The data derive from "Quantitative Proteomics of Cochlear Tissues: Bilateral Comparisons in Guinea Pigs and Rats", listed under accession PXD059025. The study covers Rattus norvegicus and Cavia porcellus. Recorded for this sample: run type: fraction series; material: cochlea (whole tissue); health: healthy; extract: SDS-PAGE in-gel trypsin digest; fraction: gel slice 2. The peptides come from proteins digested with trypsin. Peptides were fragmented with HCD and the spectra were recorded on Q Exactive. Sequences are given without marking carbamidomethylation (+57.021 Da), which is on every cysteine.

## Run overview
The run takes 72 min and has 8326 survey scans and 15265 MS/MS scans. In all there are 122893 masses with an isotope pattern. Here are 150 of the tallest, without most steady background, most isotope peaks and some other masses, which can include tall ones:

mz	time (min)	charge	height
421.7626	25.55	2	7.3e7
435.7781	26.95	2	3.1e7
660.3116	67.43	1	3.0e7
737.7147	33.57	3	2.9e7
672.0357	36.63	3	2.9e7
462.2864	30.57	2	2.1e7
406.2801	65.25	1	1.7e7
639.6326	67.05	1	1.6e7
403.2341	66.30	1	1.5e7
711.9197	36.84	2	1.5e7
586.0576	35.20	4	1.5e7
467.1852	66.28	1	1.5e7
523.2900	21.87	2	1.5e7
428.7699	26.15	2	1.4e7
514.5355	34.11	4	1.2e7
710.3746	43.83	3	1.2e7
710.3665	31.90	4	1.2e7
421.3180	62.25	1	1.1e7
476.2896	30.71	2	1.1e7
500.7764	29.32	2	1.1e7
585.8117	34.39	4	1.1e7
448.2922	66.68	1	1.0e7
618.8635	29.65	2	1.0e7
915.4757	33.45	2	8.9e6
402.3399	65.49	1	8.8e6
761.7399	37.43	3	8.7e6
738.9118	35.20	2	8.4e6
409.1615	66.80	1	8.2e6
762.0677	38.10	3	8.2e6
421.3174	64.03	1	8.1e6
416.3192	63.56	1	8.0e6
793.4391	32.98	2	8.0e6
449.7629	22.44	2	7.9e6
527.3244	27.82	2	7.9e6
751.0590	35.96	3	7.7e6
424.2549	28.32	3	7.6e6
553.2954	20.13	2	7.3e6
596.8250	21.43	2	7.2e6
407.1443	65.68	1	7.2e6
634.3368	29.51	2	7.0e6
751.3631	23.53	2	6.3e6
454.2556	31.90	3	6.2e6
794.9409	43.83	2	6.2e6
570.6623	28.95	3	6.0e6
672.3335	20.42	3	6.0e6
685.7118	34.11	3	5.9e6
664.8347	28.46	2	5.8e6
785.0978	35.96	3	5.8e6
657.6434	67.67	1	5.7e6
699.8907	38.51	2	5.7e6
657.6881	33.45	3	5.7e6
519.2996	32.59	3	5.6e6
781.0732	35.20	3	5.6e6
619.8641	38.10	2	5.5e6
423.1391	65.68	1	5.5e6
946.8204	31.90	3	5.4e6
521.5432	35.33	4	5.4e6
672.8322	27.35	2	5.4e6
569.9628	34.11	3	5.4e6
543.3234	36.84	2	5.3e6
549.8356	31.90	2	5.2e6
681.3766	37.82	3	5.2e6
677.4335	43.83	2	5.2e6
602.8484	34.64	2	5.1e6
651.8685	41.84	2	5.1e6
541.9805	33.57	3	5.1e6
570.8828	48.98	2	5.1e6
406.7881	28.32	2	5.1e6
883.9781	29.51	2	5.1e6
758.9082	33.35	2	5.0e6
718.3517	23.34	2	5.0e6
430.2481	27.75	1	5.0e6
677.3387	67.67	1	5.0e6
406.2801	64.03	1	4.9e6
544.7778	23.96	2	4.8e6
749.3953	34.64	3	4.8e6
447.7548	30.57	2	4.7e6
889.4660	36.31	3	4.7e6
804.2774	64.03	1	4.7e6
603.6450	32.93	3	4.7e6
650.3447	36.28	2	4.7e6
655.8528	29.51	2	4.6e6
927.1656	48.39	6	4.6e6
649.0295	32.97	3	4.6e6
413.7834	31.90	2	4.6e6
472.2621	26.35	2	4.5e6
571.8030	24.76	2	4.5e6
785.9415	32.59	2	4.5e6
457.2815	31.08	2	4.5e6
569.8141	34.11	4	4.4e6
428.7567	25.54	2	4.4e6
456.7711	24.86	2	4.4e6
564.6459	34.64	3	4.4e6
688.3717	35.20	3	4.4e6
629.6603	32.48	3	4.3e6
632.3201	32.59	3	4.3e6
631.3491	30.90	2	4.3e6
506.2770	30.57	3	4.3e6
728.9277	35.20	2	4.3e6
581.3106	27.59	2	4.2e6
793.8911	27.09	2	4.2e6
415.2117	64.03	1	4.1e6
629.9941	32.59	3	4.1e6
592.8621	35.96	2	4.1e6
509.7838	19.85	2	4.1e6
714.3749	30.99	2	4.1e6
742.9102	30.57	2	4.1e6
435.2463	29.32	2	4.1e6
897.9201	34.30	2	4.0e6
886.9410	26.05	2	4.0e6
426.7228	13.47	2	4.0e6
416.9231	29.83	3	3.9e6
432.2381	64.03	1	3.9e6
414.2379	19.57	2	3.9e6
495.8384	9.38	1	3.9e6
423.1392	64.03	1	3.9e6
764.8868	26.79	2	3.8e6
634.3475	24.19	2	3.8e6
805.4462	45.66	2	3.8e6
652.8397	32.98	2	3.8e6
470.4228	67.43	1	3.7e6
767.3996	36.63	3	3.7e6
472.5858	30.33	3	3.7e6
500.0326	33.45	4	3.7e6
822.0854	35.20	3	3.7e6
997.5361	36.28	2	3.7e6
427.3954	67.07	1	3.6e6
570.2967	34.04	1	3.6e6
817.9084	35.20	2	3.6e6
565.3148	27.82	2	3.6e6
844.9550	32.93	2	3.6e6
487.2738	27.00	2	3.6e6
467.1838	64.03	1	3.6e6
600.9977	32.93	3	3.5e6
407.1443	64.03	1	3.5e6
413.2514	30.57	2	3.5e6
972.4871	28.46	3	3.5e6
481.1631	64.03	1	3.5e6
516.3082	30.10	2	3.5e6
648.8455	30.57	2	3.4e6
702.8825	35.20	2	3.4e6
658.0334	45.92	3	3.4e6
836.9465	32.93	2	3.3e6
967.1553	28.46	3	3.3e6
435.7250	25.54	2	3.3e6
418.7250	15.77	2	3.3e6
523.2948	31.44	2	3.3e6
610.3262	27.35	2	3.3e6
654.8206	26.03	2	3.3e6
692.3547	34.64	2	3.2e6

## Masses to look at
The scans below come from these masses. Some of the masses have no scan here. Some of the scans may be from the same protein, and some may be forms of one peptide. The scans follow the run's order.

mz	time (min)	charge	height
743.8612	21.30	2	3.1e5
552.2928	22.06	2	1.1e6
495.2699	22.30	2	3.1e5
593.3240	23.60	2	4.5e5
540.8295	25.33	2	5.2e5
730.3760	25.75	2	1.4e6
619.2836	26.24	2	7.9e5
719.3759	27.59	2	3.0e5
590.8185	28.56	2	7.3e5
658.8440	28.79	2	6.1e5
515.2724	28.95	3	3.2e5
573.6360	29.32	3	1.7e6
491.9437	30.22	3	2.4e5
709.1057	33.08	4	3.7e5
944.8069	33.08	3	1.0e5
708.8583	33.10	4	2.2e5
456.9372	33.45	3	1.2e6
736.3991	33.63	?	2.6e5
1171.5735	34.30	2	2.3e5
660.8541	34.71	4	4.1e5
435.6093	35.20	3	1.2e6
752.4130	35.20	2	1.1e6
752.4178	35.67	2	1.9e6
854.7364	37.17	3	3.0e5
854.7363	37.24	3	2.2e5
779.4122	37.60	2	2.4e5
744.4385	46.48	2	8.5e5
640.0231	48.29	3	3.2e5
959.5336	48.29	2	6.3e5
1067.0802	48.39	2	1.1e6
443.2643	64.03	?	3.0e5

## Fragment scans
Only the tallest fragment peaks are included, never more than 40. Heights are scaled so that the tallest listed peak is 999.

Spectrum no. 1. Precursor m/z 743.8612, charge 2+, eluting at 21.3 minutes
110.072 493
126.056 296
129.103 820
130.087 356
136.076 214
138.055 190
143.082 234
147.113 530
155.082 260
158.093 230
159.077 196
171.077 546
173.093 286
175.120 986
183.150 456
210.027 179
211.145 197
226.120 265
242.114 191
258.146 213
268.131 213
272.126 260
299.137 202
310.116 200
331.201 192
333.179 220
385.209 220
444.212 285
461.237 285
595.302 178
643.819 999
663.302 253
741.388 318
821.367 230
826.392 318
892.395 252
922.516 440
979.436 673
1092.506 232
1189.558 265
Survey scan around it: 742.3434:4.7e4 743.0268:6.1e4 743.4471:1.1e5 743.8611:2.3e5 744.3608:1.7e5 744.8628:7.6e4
Ions assigned:
147.113: y1 +K
333.179: y3 +GE
461.237: y4 +Q
663.302: y6 +SD
821.367: y8 +SA
892.395: y9 +A
979.436: y10 +S
1092.506: y11 +L
1189.558: y12 +P
643.819: y13++ +P
595.302: b6
129.103: y1-H2O
130.087: y1-NH3
258.146: y2-H2O
444.212: y4-NH3
173.093: a2
Putative peptide: AEPPLSASASDQGEK
P(correct): 0.99
Could also be: nothing close
Source protein: Hypoxia up-regulated protein 1 (HYOU1, H0V7T7, Cavia porcellus)

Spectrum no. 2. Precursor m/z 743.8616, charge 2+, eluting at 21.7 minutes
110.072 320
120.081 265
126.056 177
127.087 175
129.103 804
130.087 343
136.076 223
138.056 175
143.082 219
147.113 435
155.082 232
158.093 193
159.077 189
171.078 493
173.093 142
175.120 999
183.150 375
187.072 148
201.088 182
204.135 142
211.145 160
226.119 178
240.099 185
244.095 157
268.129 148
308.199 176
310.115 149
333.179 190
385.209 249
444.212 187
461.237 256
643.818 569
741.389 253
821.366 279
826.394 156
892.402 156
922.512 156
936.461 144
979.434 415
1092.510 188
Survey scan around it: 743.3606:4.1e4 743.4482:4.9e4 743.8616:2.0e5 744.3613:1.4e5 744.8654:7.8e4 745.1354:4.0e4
Same precursor as scan 1 and at about the same time. Shared peaks include scan 1's y1, y3, y4, y8, y9, y10, y11 and y13++.
Ions assigned:
147.113: y1 +K
333.179: y3 +GE
461.237: y4 +Q
821.366: y8
892.402: y9 +A
979.434: y10 +S
1092.510: y11 +L
643.818: y13++ +PP
201.088: b2 +AE
129.103: y1-H2O
130.087: y1-NH3
444.212: y4-NH3
173.093: a2
308.199: int PPL
Putative peptide: AEPPLSASASDQGEK
P(correct): 0.99
Could also be: nothing close
Source protein: Hypoxia up-regulated protein 1 (HYOU1, H0V7T7, Cavia porcellus)

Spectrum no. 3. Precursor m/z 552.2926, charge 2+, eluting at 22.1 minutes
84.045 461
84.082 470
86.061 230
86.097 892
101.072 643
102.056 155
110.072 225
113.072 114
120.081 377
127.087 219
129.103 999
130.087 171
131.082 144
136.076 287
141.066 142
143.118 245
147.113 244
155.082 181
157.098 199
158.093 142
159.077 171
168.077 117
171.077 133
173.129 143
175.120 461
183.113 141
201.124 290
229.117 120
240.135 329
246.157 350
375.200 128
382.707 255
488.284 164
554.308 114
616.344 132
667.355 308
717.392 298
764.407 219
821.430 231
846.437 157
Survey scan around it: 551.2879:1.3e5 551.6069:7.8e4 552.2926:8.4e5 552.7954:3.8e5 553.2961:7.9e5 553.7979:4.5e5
Ions assigned:
175.120: y1 +R
246.157: y2 +A
375.200: y3 +E
488.284: y4 +L
616.344: y5 +Q
717.392: y6 +T
846.437: y7 +E
159.077: b2 +GT
158.093: y1-NH3
141.066: b2-H2O
240.135: b3-H2O
131.082: a2
84.045: Imm-E-H2O
86.097: Imm-L/I
101.072: Imm-Q
102.056: Imm-E
Putative peptide: GTVETQLEAR
P(correct): 0.99
Could also be: nothing close
Source protein: Filamin A (FLNA, A0A286XNP9, Cavia porcellus)

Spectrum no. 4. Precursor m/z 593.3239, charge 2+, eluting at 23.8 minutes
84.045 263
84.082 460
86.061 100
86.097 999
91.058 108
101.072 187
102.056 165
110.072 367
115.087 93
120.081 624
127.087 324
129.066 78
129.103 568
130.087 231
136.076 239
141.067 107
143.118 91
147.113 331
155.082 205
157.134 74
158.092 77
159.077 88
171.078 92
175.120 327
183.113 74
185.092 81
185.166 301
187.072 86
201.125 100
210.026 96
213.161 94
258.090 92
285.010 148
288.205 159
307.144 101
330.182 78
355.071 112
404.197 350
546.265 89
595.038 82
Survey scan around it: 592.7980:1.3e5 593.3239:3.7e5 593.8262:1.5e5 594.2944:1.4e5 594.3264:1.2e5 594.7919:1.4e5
Ions assigned:
147.113: y1 +K
307.144: y2 +C
404.197: y3 +P
213.161: b2 +IV
129.103: y1-H2O
130.087: y1-NH3
185.166: a2
84.082: Imm-K-NH3
86.097: Imm-L/I
Putative peptide: IVGPSGTAVPCK
P(correct): 0.80
Could also be: nothing close
Source protein: Filamin A (FLNA, A0A286XNP9, Cavia porcellus), if the peptide is right

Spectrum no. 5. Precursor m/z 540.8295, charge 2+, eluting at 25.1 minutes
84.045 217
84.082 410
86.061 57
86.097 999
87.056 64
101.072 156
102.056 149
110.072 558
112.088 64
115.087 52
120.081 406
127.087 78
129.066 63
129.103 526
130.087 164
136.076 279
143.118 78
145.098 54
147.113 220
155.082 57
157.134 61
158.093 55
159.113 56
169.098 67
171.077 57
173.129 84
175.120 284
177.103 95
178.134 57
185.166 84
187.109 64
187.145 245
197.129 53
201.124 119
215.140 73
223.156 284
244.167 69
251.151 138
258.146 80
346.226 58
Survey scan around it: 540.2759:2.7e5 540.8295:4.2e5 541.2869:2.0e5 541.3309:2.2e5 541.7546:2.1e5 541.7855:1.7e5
Ions assigned:
147.113: y1 +K
251.151: b2 +HI
129.103: y1-H2O
130.087: y1-NH3
346.226: b3-H2O
223.156: a2
84.045: Imm-E-H2O
84.082: Imm-K-NH3
86.097: Imm-L/I
102.056: Imm-E
110.072: Imm-H
Putative peptide: HILVIEGATK
P(correct): 0.60
Could also be: nothing close
Source protein: Myosin-binding protein C, slow-type (MYBPC1, H0VIL5, Cavia porcellus), if the peptide is right

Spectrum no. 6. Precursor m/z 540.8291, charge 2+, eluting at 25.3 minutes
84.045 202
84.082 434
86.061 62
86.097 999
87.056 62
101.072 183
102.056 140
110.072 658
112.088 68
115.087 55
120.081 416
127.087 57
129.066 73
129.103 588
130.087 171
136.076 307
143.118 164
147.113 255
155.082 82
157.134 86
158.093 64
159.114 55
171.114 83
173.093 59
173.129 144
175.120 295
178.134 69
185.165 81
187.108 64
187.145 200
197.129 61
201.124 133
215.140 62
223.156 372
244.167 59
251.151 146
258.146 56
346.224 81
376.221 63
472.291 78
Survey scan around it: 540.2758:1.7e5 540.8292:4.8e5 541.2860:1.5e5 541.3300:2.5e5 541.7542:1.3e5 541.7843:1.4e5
Ions assigned:
147.113: y1 +K
376.221: y4 +GAT
472.291: y9++
251.151: b2 +HI
129.103: y1-H2O
130.087: y1-NH3
346.224: b3-H2O
223.156: a2
84.045: Imm-E-H2O
84.082: Imm-K-NH3
86.097: Imm-L/I
102.056: Imm-E
110.072: Imm-H
Putative peptide: HILVIEGATK
P(correct): 0.90
Could also be: nothing close
Source protein: Myosin-binding protein C, slow-type (MYBPC1, H0VIL5, Cavia porcellus)

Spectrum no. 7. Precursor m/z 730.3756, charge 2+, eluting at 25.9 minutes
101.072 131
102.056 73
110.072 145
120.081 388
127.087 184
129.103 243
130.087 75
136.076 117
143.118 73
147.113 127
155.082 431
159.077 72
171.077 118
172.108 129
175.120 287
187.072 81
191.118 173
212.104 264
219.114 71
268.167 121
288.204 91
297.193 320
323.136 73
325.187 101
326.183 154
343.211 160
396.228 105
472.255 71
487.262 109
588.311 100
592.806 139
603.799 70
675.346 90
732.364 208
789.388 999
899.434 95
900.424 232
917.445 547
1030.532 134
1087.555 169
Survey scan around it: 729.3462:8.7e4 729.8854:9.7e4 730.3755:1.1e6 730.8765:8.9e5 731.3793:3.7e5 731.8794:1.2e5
Ions assigned:
175.120: y1 +R
343.211: y3 +PA
487.262: y5 +GS
588.311: y6 +T
675.346: y7 +S
732.364: y8 +G
789.388: y9 +G
917.445: y10 +Q
1030.532: y11 +L
1087.555: y12 +G
592.806: y13++ +P
219.114: b2 +AF
326.183: y3-NH3
899.434: y10-H2O
900.424: y10-NH3
191.118: a2
127.087: int GP-CO
155.082: int GP
159.077: int TG
212.104: int GPG
268.167: int PGL
325.187: int GPGL
396.228: int PGLQ
101.072: Imm-Q
120.081: Imm-F
Putative peptide: AFGPGLQGGSTGSPAR
P(correct): 0.99
Could also be: nothing close
Source protein: Filamin A (FLNA, A0A286XNP9, Cavia porcellus)

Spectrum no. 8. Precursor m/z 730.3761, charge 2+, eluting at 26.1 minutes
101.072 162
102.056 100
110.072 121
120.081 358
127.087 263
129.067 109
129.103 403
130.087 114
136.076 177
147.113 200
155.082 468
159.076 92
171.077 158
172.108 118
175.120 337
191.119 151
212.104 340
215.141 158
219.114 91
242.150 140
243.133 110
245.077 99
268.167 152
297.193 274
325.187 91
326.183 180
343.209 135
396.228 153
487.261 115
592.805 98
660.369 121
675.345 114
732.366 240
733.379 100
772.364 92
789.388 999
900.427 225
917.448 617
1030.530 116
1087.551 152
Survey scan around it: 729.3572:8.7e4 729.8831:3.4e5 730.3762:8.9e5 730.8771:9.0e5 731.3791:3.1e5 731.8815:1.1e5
The same precursor as scan 7 and at about the same time. The peaks in common include scan 7's y5, y7, y8, y9, y10, y11, y12 and y13++.
Ions assigned:
175.120: y1 +R
343.209: y3 +PA
487.261: y5 +GS
675.345: y7 +ST
732.366: y8 +G
789.388: y9 +G
917.448: y10 +Q
1030.530: y11 +L
1087.551: y12 +G
592.805: y13++ +P
219.114: b2 +AF
326.183: y3-NH3
772.364: y9-NH3
900.427: y10-NH3
191.119: a2
127.087: int GP-CO
155.082: int GP
159.076: int TG
212.104: int GPG
242.150: int LQ
268.167: int PGL
325.187: int GPGL
396.228: int PGLQ
101.072: Imm-Q
120.081: Imm-F
Putative peptide: AFGPGLQGGSTGSPAR
P(correct): 0.99
Could also be: nothing close
Source protein: Filamin A (FLNA, A0A286XNP9, Cavia porcellus)

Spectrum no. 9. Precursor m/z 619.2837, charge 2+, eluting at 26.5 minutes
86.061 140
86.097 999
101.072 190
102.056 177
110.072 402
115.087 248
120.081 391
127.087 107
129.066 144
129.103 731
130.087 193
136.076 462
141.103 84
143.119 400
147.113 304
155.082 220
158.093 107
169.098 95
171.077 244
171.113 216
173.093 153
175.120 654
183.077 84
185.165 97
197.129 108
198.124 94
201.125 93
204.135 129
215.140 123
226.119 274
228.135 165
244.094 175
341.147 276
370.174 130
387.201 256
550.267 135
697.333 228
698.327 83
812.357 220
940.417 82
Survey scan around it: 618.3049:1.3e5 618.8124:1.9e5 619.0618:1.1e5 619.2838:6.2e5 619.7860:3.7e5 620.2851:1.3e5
Ions assigned:
175.120: y1 +R
387.201: y3 +PD
550.267: y4 +Y
697.333: y5 +F
812.357: y6 +D
940.417: y7 +Q
158.093: y1-NH3
370.174: y3-NH3
183.077: b2-H2O
102.056: a1
173.093: a2
341.147: int PQD
101.072: Imm-Q
120.081: Imm-F
136.076: Imm-Y
Putative peptide: EAPQDFYPDR
P(correct): 0.99
Could also be: nothing close
Source protein: Filamin A (FLNA, A0A286XNP9, Cavia porcellus)

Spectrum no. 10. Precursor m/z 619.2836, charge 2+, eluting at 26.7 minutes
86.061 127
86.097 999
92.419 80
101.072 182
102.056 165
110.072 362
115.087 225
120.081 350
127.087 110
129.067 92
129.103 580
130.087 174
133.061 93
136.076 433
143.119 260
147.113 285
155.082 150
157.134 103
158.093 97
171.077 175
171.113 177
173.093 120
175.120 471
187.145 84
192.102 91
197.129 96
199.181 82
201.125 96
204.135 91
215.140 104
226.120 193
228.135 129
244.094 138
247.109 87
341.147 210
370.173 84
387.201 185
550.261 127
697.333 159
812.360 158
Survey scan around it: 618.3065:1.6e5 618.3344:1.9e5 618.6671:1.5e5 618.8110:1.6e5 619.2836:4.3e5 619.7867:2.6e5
The same precursor as scan 9 and at about the same time. Recurring here: scan 9's y1, y3, y4, y5 and y6.
Ions assigned:
175.120: y1 +R
387.201: y3 +PD
550.261: y4 +Y
697.333: y5 +F
812.360: y6 +D
158.093: y1-NH3
370.173: y3-NH3
102.056: a1
173.093: a2
341.147: int PQD
101.072: Imm-Q
120.081: Imm-F
136.076: Imm-Y
Putative peptide: EAPQDFYPDR
P(correct): 0.99
Could also be: nothing close
Source protein: Filamin A (FLNA, A0A286XNP9, Cavia porcellus)

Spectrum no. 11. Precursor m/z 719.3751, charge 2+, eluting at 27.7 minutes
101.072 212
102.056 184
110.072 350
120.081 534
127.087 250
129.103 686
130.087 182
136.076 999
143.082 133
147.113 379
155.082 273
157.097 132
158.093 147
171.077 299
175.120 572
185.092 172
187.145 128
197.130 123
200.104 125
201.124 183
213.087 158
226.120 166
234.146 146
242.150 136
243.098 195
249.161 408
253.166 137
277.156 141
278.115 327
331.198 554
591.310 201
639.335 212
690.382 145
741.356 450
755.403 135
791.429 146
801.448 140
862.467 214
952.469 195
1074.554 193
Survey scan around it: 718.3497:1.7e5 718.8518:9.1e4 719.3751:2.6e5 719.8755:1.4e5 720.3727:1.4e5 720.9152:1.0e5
Ions assigned:
175.120: y1 +R
591.310: y5
690.382: y6 +V
791.429: y7 +T
862.467: y8 +A
1074.554: y10 +PD
277.156: b2 +YL
158.093: y1-NH3
249.161: a2
102.056: Imm-E
136.076: Imm-Y
Putative peptide: YLSPDATVSTEVR
P(correct): 0.99
Could also be: nothing close
Source protein: Adipocyte enhancer-binding protein 1 (Aebp1, A2RUV9, Rattus norvegicus)

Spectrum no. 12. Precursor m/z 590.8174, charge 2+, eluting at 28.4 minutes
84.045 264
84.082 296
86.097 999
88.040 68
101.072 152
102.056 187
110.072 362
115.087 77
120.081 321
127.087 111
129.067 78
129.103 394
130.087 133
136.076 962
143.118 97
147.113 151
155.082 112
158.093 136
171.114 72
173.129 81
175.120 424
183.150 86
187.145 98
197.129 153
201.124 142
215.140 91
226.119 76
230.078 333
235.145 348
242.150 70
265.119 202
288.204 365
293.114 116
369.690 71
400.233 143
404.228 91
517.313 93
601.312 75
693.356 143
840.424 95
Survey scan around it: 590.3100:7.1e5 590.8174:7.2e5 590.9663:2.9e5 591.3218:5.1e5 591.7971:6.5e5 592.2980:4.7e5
Ions assigned:
175.120: y1 +R
288.204: y2 +I
158.093: y1-NH3
235.145: a2
84.045: Imm-E-H2O
86.097: Imm-L/I
88.040: Imm-D
102.056: Imm-E
136.076: Imm-Y
Putative peptide: YVETATIDIR
P(correct): 0.45
Could also be: GPKGQQGEPGPK with an M+1 precursor [0.05]
Source protein: Myosin-binding protein C, slow-type (MYBPC1, H0VIL5, Cavia porcellus), if the peptide is right

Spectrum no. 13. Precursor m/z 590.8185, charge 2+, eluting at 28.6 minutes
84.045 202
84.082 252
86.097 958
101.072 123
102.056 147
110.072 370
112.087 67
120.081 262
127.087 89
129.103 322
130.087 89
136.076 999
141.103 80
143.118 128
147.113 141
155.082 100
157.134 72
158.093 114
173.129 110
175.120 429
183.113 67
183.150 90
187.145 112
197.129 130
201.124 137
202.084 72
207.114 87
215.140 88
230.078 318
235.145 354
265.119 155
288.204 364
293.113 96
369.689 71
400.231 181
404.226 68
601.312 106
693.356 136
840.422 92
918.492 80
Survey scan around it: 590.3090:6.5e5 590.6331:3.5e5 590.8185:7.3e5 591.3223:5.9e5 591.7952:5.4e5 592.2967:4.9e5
Ions assigned:
175.120: y1 +R
288.204: y2 +I
918.492: y8
158.093: y1-NH3
235.145: a2
187.145: int TI-CO
197.129: int TI-H2O
215.140: int TI
84.045: Imm-E-H2O
86.097: Imm-L/I
102.056: Imm-E
112.087: Imm-R-NH3
136.076: Imm-Y
Putative peptide: YVETATIDIR
P(correct): 0.90
Could also be: nothing close
Source protein: Myosin-binding protein C, slow-type (MYBPC1, H0VIL5, Cavia porcellus)

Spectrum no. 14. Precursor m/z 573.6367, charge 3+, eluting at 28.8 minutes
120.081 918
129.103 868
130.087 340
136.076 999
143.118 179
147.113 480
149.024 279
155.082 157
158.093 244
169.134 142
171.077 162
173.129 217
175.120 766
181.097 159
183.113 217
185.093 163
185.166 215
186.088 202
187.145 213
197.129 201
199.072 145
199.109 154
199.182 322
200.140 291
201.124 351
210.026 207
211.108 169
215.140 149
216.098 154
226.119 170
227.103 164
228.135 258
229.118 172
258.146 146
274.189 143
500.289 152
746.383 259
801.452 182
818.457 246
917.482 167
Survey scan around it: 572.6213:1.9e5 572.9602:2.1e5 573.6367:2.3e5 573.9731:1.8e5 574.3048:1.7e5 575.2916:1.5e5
Ions assigned: -
Putative peptide: unidentified

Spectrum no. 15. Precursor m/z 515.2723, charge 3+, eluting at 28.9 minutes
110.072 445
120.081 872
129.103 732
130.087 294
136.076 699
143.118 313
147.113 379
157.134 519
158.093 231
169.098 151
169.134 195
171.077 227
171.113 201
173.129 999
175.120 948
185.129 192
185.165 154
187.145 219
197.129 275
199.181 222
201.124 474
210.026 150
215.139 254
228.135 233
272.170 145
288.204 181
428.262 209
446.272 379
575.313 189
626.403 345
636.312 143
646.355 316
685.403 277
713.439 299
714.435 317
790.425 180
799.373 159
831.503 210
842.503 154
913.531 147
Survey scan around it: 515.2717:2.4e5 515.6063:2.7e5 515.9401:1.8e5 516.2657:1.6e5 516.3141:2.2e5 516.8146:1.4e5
Ions assigned:
175.120: y1 +R
446.272: y4 +GLT
575.313: y5 +E
646.355: y6 +A
171.113: b2 +IG
228.135: b3 +G
636.312: b7
799.373: b8 +Y
158.093: y1-NH3
428.262: y4-H2O
143.118: a2
110.072: Imm-H
136.076: Imm-Y
Putative peptide: IGGHAAEYVAEGLTR
P(correct): 0.99
Could also be: nothing close
Source protein: Hemoglobin subunit alpha (HBA, P01947, Cavia porcellus) (or a close relative)

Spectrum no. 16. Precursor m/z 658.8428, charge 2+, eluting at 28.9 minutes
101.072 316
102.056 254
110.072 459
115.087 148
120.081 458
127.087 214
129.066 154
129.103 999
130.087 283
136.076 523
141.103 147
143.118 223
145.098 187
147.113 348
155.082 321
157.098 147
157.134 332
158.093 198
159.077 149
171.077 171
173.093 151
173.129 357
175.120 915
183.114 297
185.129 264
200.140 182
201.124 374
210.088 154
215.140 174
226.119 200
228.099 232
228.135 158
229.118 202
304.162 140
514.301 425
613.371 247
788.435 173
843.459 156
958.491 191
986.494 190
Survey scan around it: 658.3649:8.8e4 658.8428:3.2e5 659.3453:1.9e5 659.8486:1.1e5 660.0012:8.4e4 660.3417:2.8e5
Ions assigned:
175.120: y1 +R
304.162: y2 +E
514.301: y4 +PL
613.371: y5 +V
843.459: y7 +TE
958.491: y8 +D
159.077: b2 +GT
158.093: y1-NH3
228.099: b3-H2O
102.056: Imm-E
Putative peptide: GTSLDTEVPLER
P(correct): 0.99
Could also be: nothing close
Source protein: Pyruvate carboxylase (PC, A0A286XI06, Cavia porcellus)

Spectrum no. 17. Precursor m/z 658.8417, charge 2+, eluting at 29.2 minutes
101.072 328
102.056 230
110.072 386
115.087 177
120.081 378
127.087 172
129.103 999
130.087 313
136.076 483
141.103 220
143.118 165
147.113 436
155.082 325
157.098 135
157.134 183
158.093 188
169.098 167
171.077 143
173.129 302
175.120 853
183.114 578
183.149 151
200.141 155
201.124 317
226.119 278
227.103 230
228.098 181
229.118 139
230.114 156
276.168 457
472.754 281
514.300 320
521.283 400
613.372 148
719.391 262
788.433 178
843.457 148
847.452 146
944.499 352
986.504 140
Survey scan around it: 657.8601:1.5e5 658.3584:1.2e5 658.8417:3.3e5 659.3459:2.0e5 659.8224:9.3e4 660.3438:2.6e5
Same precursor as scan 16 and at about the same time. Shared peaks include that scan's y1, y4, y5 and y7.
Ions assigned:
175.120: y1 +R
514.300: y4 +PLE
613.372: y5 +V
843.457: y7 +TE
158.093: y1-NH3
228.098: b3-H2O
102.056: Imm-E
Putative peptide: GTSLDTEVPLER
P(correct): 0.90
Could also be: nothing close
Source protein: Pyruvate carboxylase (PC, A0A286XI06, Cavia porcellus)

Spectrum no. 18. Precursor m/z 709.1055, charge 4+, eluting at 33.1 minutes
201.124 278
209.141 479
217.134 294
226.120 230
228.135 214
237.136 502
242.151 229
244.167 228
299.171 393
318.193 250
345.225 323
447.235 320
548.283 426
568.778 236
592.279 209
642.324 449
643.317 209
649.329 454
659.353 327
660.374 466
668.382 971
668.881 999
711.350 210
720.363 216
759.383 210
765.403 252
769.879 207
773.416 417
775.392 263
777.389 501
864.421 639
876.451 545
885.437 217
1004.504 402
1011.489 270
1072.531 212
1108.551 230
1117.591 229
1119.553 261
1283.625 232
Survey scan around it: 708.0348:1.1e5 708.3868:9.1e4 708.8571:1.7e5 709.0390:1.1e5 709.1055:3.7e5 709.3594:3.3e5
Ions assigned:
447.235: y5
548.283: y6 +T
649.329: y7 +T
720.363: y8 +A
777.389: y9 +G
864.421: y10 +S
1011.489: y11 +F
1108.551: y12 +P
775.392: y17++
237.136: b2 +HV
568.778: b10++
1283.625: b11 +F
642.324: b11++
769.879: b14++ +PTG
759.383: y9-H2O
318.193: b3-H2O
1004.504: b9-H2O
209.141: a2
Putative peptide: HVVFTAETHNFPTGVSPFSGATTGTGGR with an M+1 precursor
P(correct): 0.90
Could also be: nothing close
Source protein: Phosphoribosylformylglycinamidine synthase (PFAS, H0V0I8, Cavia porcellus)

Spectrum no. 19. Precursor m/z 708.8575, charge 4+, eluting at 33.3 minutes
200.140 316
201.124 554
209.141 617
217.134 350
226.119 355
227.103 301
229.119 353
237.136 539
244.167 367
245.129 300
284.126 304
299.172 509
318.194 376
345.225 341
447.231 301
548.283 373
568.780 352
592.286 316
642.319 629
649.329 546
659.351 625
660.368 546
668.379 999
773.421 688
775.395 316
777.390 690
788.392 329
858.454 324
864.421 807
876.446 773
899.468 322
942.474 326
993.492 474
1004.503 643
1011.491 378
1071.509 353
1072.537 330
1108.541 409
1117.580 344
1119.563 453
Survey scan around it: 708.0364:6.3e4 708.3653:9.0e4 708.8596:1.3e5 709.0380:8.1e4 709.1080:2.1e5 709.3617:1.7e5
Ions assigned:
447.231: y5
548.283: y6 +T
649.329: y7 +T
777.390: y9 +GA
864.421: y10 +S
1011.491: y11 +F
1108.541: y12 +P
775.395: y17++
237.136: b2 +HV
568.780: b10++
642.319: b11++ +F
318.194: b3-H2O
1004.503: b9-H2O
209.141: a2
217.134: int FP-CO
245.129: int FP
Putative peptide: HVVFTAETHNFPTGVSPFSGATTGTGGR
P(correct): 0.90
Could also be: nothing close
Source protein: Phosphoribosylformylglycinamidine synthase (PFAS, H0V0I8, Cavia porcellus)
Another precursor seems to contribute: IANLQTDLSDGLR, 2+, precursor 708.38. Ions: b3 299.172, y3 345.225, y6 660.368, y8 876.446

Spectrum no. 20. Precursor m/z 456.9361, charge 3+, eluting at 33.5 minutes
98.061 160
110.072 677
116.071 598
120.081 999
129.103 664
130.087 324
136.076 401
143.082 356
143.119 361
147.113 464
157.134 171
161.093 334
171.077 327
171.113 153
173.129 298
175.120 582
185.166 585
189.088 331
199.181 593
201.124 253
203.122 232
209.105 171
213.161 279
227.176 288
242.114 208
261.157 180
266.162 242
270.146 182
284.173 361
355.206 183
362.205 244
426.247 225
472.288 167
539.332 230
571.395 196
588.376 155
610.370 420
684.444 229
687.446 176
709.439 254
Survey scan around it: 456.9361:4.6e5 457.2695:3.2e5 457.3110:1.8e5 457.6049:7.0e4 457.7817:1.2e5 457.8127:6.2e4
Ions assigned:
147.113: y1 +K
284.173: y2 +H
355.206: y3 +A
426.247: y4 +A
539.332: y5 +L
610.370: y6 +A
709.439: y7 +V
189.088: b2 +ST
129.103: y1-H2O
130.087: y1-NH3
266.162: y2-H2O
171.077: b2-H2O
270.146: b3-H2O
161.093: a2
110.072: Imm-H
Putative peptide: STVLSTAVALAAHK
P(correct): 0.90
Could also be: STVVSTALALAAHK [0.10]
Source protein: Xanthine dehydrogenase/oxidase (XDH, H0V4L5, Cavia porcellus)

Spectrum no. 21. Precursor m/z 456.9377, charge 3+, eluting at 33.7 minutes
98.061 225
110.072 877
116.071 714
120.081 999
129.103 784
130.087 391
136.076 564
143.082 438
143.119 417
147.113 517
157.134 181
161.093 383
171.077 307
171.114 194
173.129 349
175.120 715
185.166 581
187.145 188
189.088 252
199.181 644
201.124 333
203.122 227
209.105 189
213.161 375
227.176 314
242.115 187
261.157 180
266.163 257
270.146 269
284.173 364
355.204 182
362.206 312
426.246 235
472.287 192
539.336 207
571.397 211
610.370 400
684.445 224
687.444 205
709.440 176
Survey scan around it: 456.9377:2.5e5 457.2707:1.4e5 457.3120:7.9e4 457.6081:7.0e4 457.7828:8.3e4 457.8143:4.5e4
The same precursor as scan 20 and at about the same time. Recurring here: that scan's b2, y1, y2, y4, y5, y6 and y7.
Ions assigned:
147.113: y1 +K
284.173: y2 +H
426.246: y4 +AA
539.336: y5 +L
610.370: y6 +A
709.440: y7 +V
189.088: b2 +ST
129.103: y1-H2O
130.087: y1-NH3
266.163: y2-H2O
171.077: b2-H2O
270.146: b3-H2O
161.093: a2
110.072: Imm-H
Putative peptide: STVLSTAVALAAHK
P(correct): 0.85
Could also be: STVVSTALALAAHK [0.15]
Source protein: Xanthine dehydrogenase/oxidase (XDH, H0V4L5, Cavia porcellus)

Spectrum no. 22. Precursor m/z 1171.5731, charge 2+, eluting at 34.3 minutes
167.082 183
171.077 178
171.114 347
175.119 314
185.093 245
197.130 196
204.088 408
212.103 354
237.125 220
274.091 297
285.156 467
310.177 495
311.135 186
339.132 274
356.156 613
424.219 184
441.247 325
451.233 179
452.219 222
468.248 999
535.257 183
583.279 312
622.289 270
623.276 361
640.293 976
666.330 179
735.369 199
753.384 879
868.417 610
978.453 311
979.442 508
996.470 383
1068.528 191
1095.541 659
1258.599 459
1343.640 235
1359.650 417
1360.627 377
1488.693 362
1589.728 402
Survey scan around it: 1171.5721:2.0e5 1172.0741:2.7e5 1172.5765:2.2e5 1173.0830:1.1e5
Ions assigned:
310.177: y2 +YK
468.248: y4 +GT
583.279: y5 +D
868.417: y8 +DLG
996.470: y9 +Q
1095.541: y10 +V
1258.599: y11 +Y
1359.650: y12 +T
1488.693: y13 +E
171.114: b2 +VA
285.156: b3 +N
753.384: b8
1589.728: b15
978.453: y9-H2O
979.442: y9-NH3
451.233: b5-H2O
452.219: b5-NH3
622.289: b7-H2O
623.276: b7-NH3
735.369: b8-H2O
167.082: int PS-H2O
185.093: int PS
212.103: int NP
356.156: int NPSG
Putative peptide: VANPSGNLTETYVQDLGDGTYK
P(correct): 0.99
Could also be: nothing close
Source protein: Filamin A (FLNA, A0A286XNP9, Cavia porcellus)

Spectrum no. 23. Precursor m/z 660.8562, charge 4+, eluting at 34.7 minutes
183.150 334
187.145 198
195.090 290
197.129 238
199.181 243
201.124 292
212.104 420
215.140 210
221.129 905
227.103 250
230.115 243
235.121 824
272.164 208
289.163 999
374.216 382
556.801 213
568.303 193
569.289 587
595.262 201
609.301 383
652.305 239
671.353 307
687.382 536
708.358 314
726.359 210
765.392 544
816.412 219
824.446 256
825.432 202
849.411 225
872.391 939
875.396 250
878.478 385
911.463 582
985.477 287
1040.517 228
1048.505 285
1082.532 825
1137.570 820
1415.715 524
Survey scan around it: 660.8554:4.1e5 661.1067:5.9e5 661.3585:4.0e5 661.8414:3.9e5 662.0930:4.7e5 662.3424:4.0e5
Ions assigned:
374.216: y3 +AQR
652.305: y5 +YD
872.391: y7 +GY
985.477: y8 +I
1082.532: y9 +P
1415.715: y12 +PVH
195.090: b2 +HG
609.301: b6
765.392: b8 +VG
878.478: b9 +L
556.801: b11++ +PH
Putative peptide: HGITEAVGLPHIPVHPIGYYDAQR
P(correct): 0.99
Could also be: nothing close
Source protein: glutamate carboxypeptidase II (FOLH1, A0A286XLX4, Cavia porcellus)
Another precursor seems to contribute: TFPNHYTIVTGLYPESHGIIDNR, 4+, precursor 661.84. Ions: y2 289.163, y6 687.382, y7 824.446, y9 1040.517, y10 1137.570

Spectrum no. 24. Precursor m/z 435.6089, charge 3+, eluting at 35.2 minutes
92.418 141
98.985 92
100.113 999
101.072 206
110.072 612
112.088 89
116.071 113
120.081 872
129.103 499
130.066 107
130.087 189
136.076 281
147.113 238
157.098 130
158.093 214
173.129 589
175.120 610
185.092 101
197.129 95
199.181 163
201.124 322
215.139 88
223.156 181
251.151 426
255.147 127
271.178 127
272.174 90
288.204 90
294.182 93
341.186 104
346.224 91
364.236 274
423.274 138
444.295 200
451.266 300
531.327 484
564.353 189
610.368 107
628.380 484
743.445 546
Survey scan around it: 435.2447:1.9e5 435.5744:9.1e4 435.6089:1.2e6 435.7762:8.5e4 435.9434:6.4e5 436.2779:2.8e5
Ions assigned: -
Putative peptide: no peptide assigned

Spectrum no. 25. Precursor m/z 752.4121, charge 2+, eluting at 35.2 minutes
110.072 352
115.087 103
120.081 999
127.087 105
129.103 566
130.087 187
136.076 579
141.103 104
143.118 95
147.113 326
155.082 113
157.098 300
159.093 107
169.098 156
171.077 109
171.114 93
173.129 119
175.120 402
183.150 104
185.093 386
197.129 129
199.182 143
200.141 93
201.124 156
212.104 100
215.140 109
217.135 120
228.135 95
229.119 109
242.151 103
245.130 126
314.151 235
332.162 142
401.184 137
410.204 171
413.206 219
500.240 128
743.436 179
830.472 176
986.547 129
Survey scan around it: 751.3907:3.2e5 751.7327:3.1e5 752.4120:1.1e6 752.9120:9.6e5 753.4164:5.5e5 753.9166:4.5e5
Ions assigned:
147.113: y1 +K
743.436: y7
830.472: y8 +S
986.547: y10 +GV
185.093: b2 +SP
332.162: b3 +F
129.103: y1-H2O
130.087: y1-NH3
200.141: y2-H2O
201.124: y2-NH3
314.151: b3-H2O
401.184: b4-H2O
157.098: a2
217.135: int PF-CO
229.119: int LD
245.130: int PF
413.206: int PSLD
120.081: Imm-F
Putative peptide: SPFSVGVSPSLDLAK
P(correct): 0.90
Could also be: nothing close
Source protein: Filamin A (FLNA, A0A286XNP9, Cavia porcellus)

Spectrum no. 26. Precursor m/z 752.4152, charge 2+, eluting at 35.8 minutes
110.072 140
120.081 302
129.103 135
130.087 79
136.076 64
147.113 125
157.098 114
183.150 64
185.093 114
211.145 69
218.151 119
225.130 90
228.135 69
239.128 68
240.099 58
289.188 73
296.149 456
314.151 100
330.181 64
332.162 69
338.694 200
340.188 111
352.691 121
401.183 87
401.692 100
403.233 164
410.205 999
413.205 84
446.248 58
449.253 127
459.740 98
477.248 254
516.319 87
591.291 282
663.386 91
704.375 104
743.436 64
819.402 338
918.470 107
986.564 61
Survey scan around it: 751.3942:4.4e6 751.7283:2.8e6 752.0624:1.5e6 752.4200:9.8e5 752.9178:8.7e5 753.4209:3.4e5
The same precursor as scan 25. Recurring here: scan 25's b2, b3, y1, y7 and y10.
Ions assigned:
147.113: y1 +K
218.151: y2 +A
743.436: y7
986.564: y10 +GVS
185.093: b2 +SP
332.162: b3 +F
129.103: y1-H2O
130.087: y1-NH3
314.151: b3-H2O
401.183: b4-H2O
157.098: a2
413.205: int PSLD
120.081: Imm-F
Putative peptide: SPFSVGVSPSLDLAK
P(correct): 0.90
Could also be: nothing close
Source protein: Filamin A (FLNA, A0A286XNP9, Cavia porcellus)

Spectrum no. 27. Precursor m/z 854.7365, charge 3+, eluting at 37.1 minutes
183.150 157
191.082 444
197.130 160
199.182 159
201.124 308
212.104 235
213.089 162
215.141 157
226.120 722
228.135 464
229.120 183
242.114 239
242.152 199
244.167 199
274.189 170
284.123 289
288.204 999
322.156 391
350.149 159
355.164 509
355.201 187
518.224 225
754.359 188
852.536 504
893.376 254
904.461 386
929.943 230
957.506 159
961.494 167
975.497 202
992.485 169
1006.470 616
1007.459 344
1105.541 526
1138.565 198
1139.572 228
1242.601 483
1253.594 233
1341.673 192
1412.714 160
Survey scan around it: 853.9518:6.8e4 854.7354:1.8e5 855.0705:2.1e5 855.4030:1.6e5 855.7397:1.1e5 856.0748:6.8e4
Ions assigned:
288.204: y2 +IR
893.376: y7
1006.470: y8 +L
1105.541: y9 +V
1242.601: y10 +H
1341.673: y11 +V
1412.714: y12 +A
929.943: y16++
350.149: b2 +YW
1007.459: b17-NH3++
322.156: a2
355.164: int PQE
518.224: int PGEYA
Putative peptide: YWPQEPGEYAVHVLCNSEDIR
P(correct): 0.90
Could also be: nothing close
Source protein: Filamin A (FLNA, A0A286XNP9, Cavia porcellus)

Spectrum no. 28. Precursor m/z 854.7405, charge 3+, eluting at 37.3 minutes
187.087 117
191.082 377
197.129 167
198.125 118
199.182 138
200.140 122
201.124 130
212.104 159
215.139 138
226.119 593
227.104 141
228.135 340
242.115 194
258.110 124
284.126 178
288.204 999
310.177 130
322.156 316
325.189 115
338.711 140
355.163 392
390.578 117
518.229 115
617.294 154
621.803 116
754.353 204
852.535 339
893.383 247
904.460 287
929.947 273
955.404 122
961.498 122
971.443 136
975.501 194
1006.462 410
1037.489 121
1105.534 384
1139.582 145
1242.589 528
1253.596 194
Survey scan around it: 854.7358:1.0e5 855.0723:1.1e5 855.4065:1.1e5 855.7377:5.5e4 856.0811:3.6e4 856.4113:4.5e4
Same precursor as scan 27 and at about the same time. The peaks in common include scan 27's y2, y7, y8, y9, y10 and y16++.
Ions assigned:
288.204: y2 +IR
893.383: y7
1006.462: y8 +L
1105.534: y9 +V
1242.589: y10 +H
621.803: y10++
929.947: y16++
322.156: a2
284.126: int EPG
355.163: int PQE
518.229: int PGEYA
617.294: int PGEYAV
Putative peptide: YWPQEPGEYAVHVLCNSEDIR
P(correct): 0.90
Could also be: nothing close
Source protein: Filamin A (FLNA, A0A286XNP9, Cavia porcellus)

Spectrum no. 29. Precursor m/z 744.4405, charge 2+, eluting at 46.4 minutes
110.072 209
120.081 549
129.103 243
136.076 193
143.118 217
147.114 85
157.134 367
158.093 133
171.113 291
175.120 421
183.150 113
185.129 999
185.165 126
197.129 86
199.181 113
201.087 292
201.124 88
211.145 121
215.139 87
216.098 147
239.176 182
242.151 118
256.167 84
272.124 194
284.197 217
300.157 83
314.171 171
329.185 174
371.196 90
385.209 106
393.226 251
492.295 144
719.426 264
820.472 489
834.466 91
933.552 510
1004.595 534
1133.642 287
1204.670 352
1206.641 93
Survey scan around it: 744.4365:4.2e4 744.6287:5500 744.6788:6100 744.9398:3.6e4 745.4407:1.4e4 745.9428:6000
Ions assigned:
175.120: y1 +R
393.226: y3 +FA
492.295: y4 +V
719.426: y6 +NL
820.472: y7 +T
933.552: y8 +L
1004.595: y9 +A
1133.642: y10 +E
1204.670: y11 +A
185.129: b2 +LA
284.197: b3 +V
158.093: y1-NH3
157.134: a2
143.118: int AV-CO
171.113: int AV
197.129: int LT-H2O
201.087: int AE
215.139: int LT
216.098: int TN
242.151: int AVA
272.124: int AEA
300.157: int VAE
314.171: int EAL
329.185: int LTN
371.196: int AVAE
385.209: int AEAL
120.081: Imm-F
Putative peptide: LAVAEALTNLVFAR
P(correct): 0.99
Could also be: nothing close
Source protein: Phosphoribosylformylglycinamidine synthase (PFAS, H0V0I8, Cavia porcellus)

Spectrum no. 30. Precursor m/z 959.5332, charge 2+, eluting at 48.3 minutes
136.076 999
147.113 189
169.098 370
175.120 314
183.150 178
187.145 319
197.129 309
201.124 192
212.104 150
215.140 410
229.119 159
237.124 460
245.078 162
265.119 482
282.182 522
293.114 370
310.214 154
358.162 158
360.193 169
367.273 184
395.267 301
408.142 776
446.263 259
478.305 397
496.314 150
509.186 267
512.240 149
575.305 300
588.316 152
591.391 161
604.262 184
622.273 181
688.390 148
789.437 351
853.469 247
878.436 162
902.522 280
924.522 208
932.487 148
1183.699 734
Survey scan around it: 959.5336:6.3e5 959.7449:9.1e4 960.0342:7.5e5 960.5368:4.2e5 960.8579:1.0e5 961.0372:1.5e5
Ions assigned:
147.113: y1 +K
446.263: y4 +DAI
575.305: y5 +E
688.390: y6 +I
789.437: y7 +T
902.522: y8 +I
1183.699: y11 +PAI
215.140: b2 +IT
622.273: b5 +YED
197.129: b2-H2O
360.193: b3-H2O
604.262: b5-H2O
187.145: a2
169.098: int PA
201.124: int DL-CO
229.119: int DL
237.124: int TY-CO
245.078: int ED
265.119: int TY
282.182: int LPA
293.114: int YE
358.162: int EDL
395.267: int LPAI
408.142: int YED
496.314: int PAIIT
509.186: int TYED
136.076: Imm-Y
Putative peptide: ITYEDLPAIITIEDAIK
P(correct): 0.99
Could also be: nothing close
Source protein: Xanthine dehydrogenase/oxidase (XDH, H0V4L5, Cavia porcellus)

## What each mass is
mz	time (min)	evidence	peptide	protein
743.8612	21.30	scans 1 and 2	AEPPLSASASDQGEK	HYOU1
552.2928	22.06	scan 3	GTVETQLEAR	FLNA
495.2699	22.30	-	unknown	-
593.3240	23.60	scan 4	IVGPSGTAVPCK (uncertain)	FLNA, if the peptide is right
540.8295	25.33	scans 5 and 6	HILVIEGATK	MYBPC1
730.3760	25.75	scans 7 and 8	AFGPGLQGGSTGSPAR	FLNA
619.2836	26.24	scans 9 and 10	EAPQDFYPDR	FLNA
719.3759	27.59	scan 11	YLSPDATVSTEVR	Aebp1
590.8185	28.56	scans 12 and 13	YVETATIDIR	MYBPC1
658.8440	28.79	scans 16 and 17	GTSLDTEVPLER	Pyruvate carboxylase (A0A286XI06)
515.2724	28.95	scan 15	IGGHAAEYVAEGLTR	HBA (or a close relative)
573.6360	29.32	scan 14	unknown	-
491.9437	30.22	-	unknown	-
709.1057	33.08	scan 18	HVVFTAETHNFPTGVSPFSGATTGTGGR with an M+1 precursor	PFAS
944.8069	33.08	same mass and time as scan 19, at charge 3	HVVFTAETHNFPTGVSPFSGATTGTGGR	PFAS
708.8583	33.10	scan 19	HVVFTAETHNFPTGVSPFSGATTGTGGR	PFAS
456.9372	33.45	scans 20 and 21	STVLSTAVALAAHK	XDH
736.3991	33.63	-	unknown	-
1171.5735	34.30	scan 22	VANPSGNLTETYVQDLGDGTYK	FLNA
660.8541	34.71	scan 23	HGITEAVGLPHIPVHPIGYYDAQR	FOLH1
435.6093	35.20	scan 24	unknown	-
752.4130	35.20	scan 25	SPFSVGVSPSLDLAK	FLNA
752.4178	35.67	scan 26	SPFSVGVSPSLDLAK	FLNA
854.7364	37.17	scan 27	YWPQEPGEYAVHVLCNSEDIR	FLNA
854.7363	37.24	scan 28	YWPQEPGEYAVHVLCNSEDIR	FLNA
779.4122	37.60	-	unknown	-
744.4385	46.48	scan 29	LAVAEALTNLVFAR	PFAS
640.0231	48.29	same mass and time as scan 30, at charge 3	ITYEDLPAIITIEDAIK	XDH
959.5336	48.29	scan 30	ITYEDLPAIITIEDAIK	XDH
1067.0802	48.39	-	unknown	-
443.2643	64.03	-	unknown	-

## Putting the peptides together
- Scans 3, 7, 8, 9, 10, 22, 25, 26, 27 and 28: 6 peptides of Filamin A (FLNA, A0A286XNP9, Cavia porcellus). These scans cover residues 428-437, 635-655, 665-674, 959-973, 1072-1087 and 1297-1318 of its 2645 residues. Scan 4 may belong here too.
- Scans 6 and 13: 2 peptides of Myosin-binding protein C, slow-type (MYBPC1, H0VIL5, Cavia porcellus). These scans cover residues 388-397 and 890-899 of its 1130 residues. Scans 5 and 12 may belong here too.
- Scans 18, 19 and 29: 2 peptides of Phosphoribosylformylglycinamidine synthase (PFAS, H0V0I8, Cavia porcellus). These scans cover residues 297-324 and 730-743 of its 1325 residues.
- Scans 20, 21 and 30: 2 peptides of Xanthine dehydrogenase/oxidase (XDH, H0V4L5, Cavia porcellus). These scans cover residues 688-704 and 806-819 of its 1333 residues.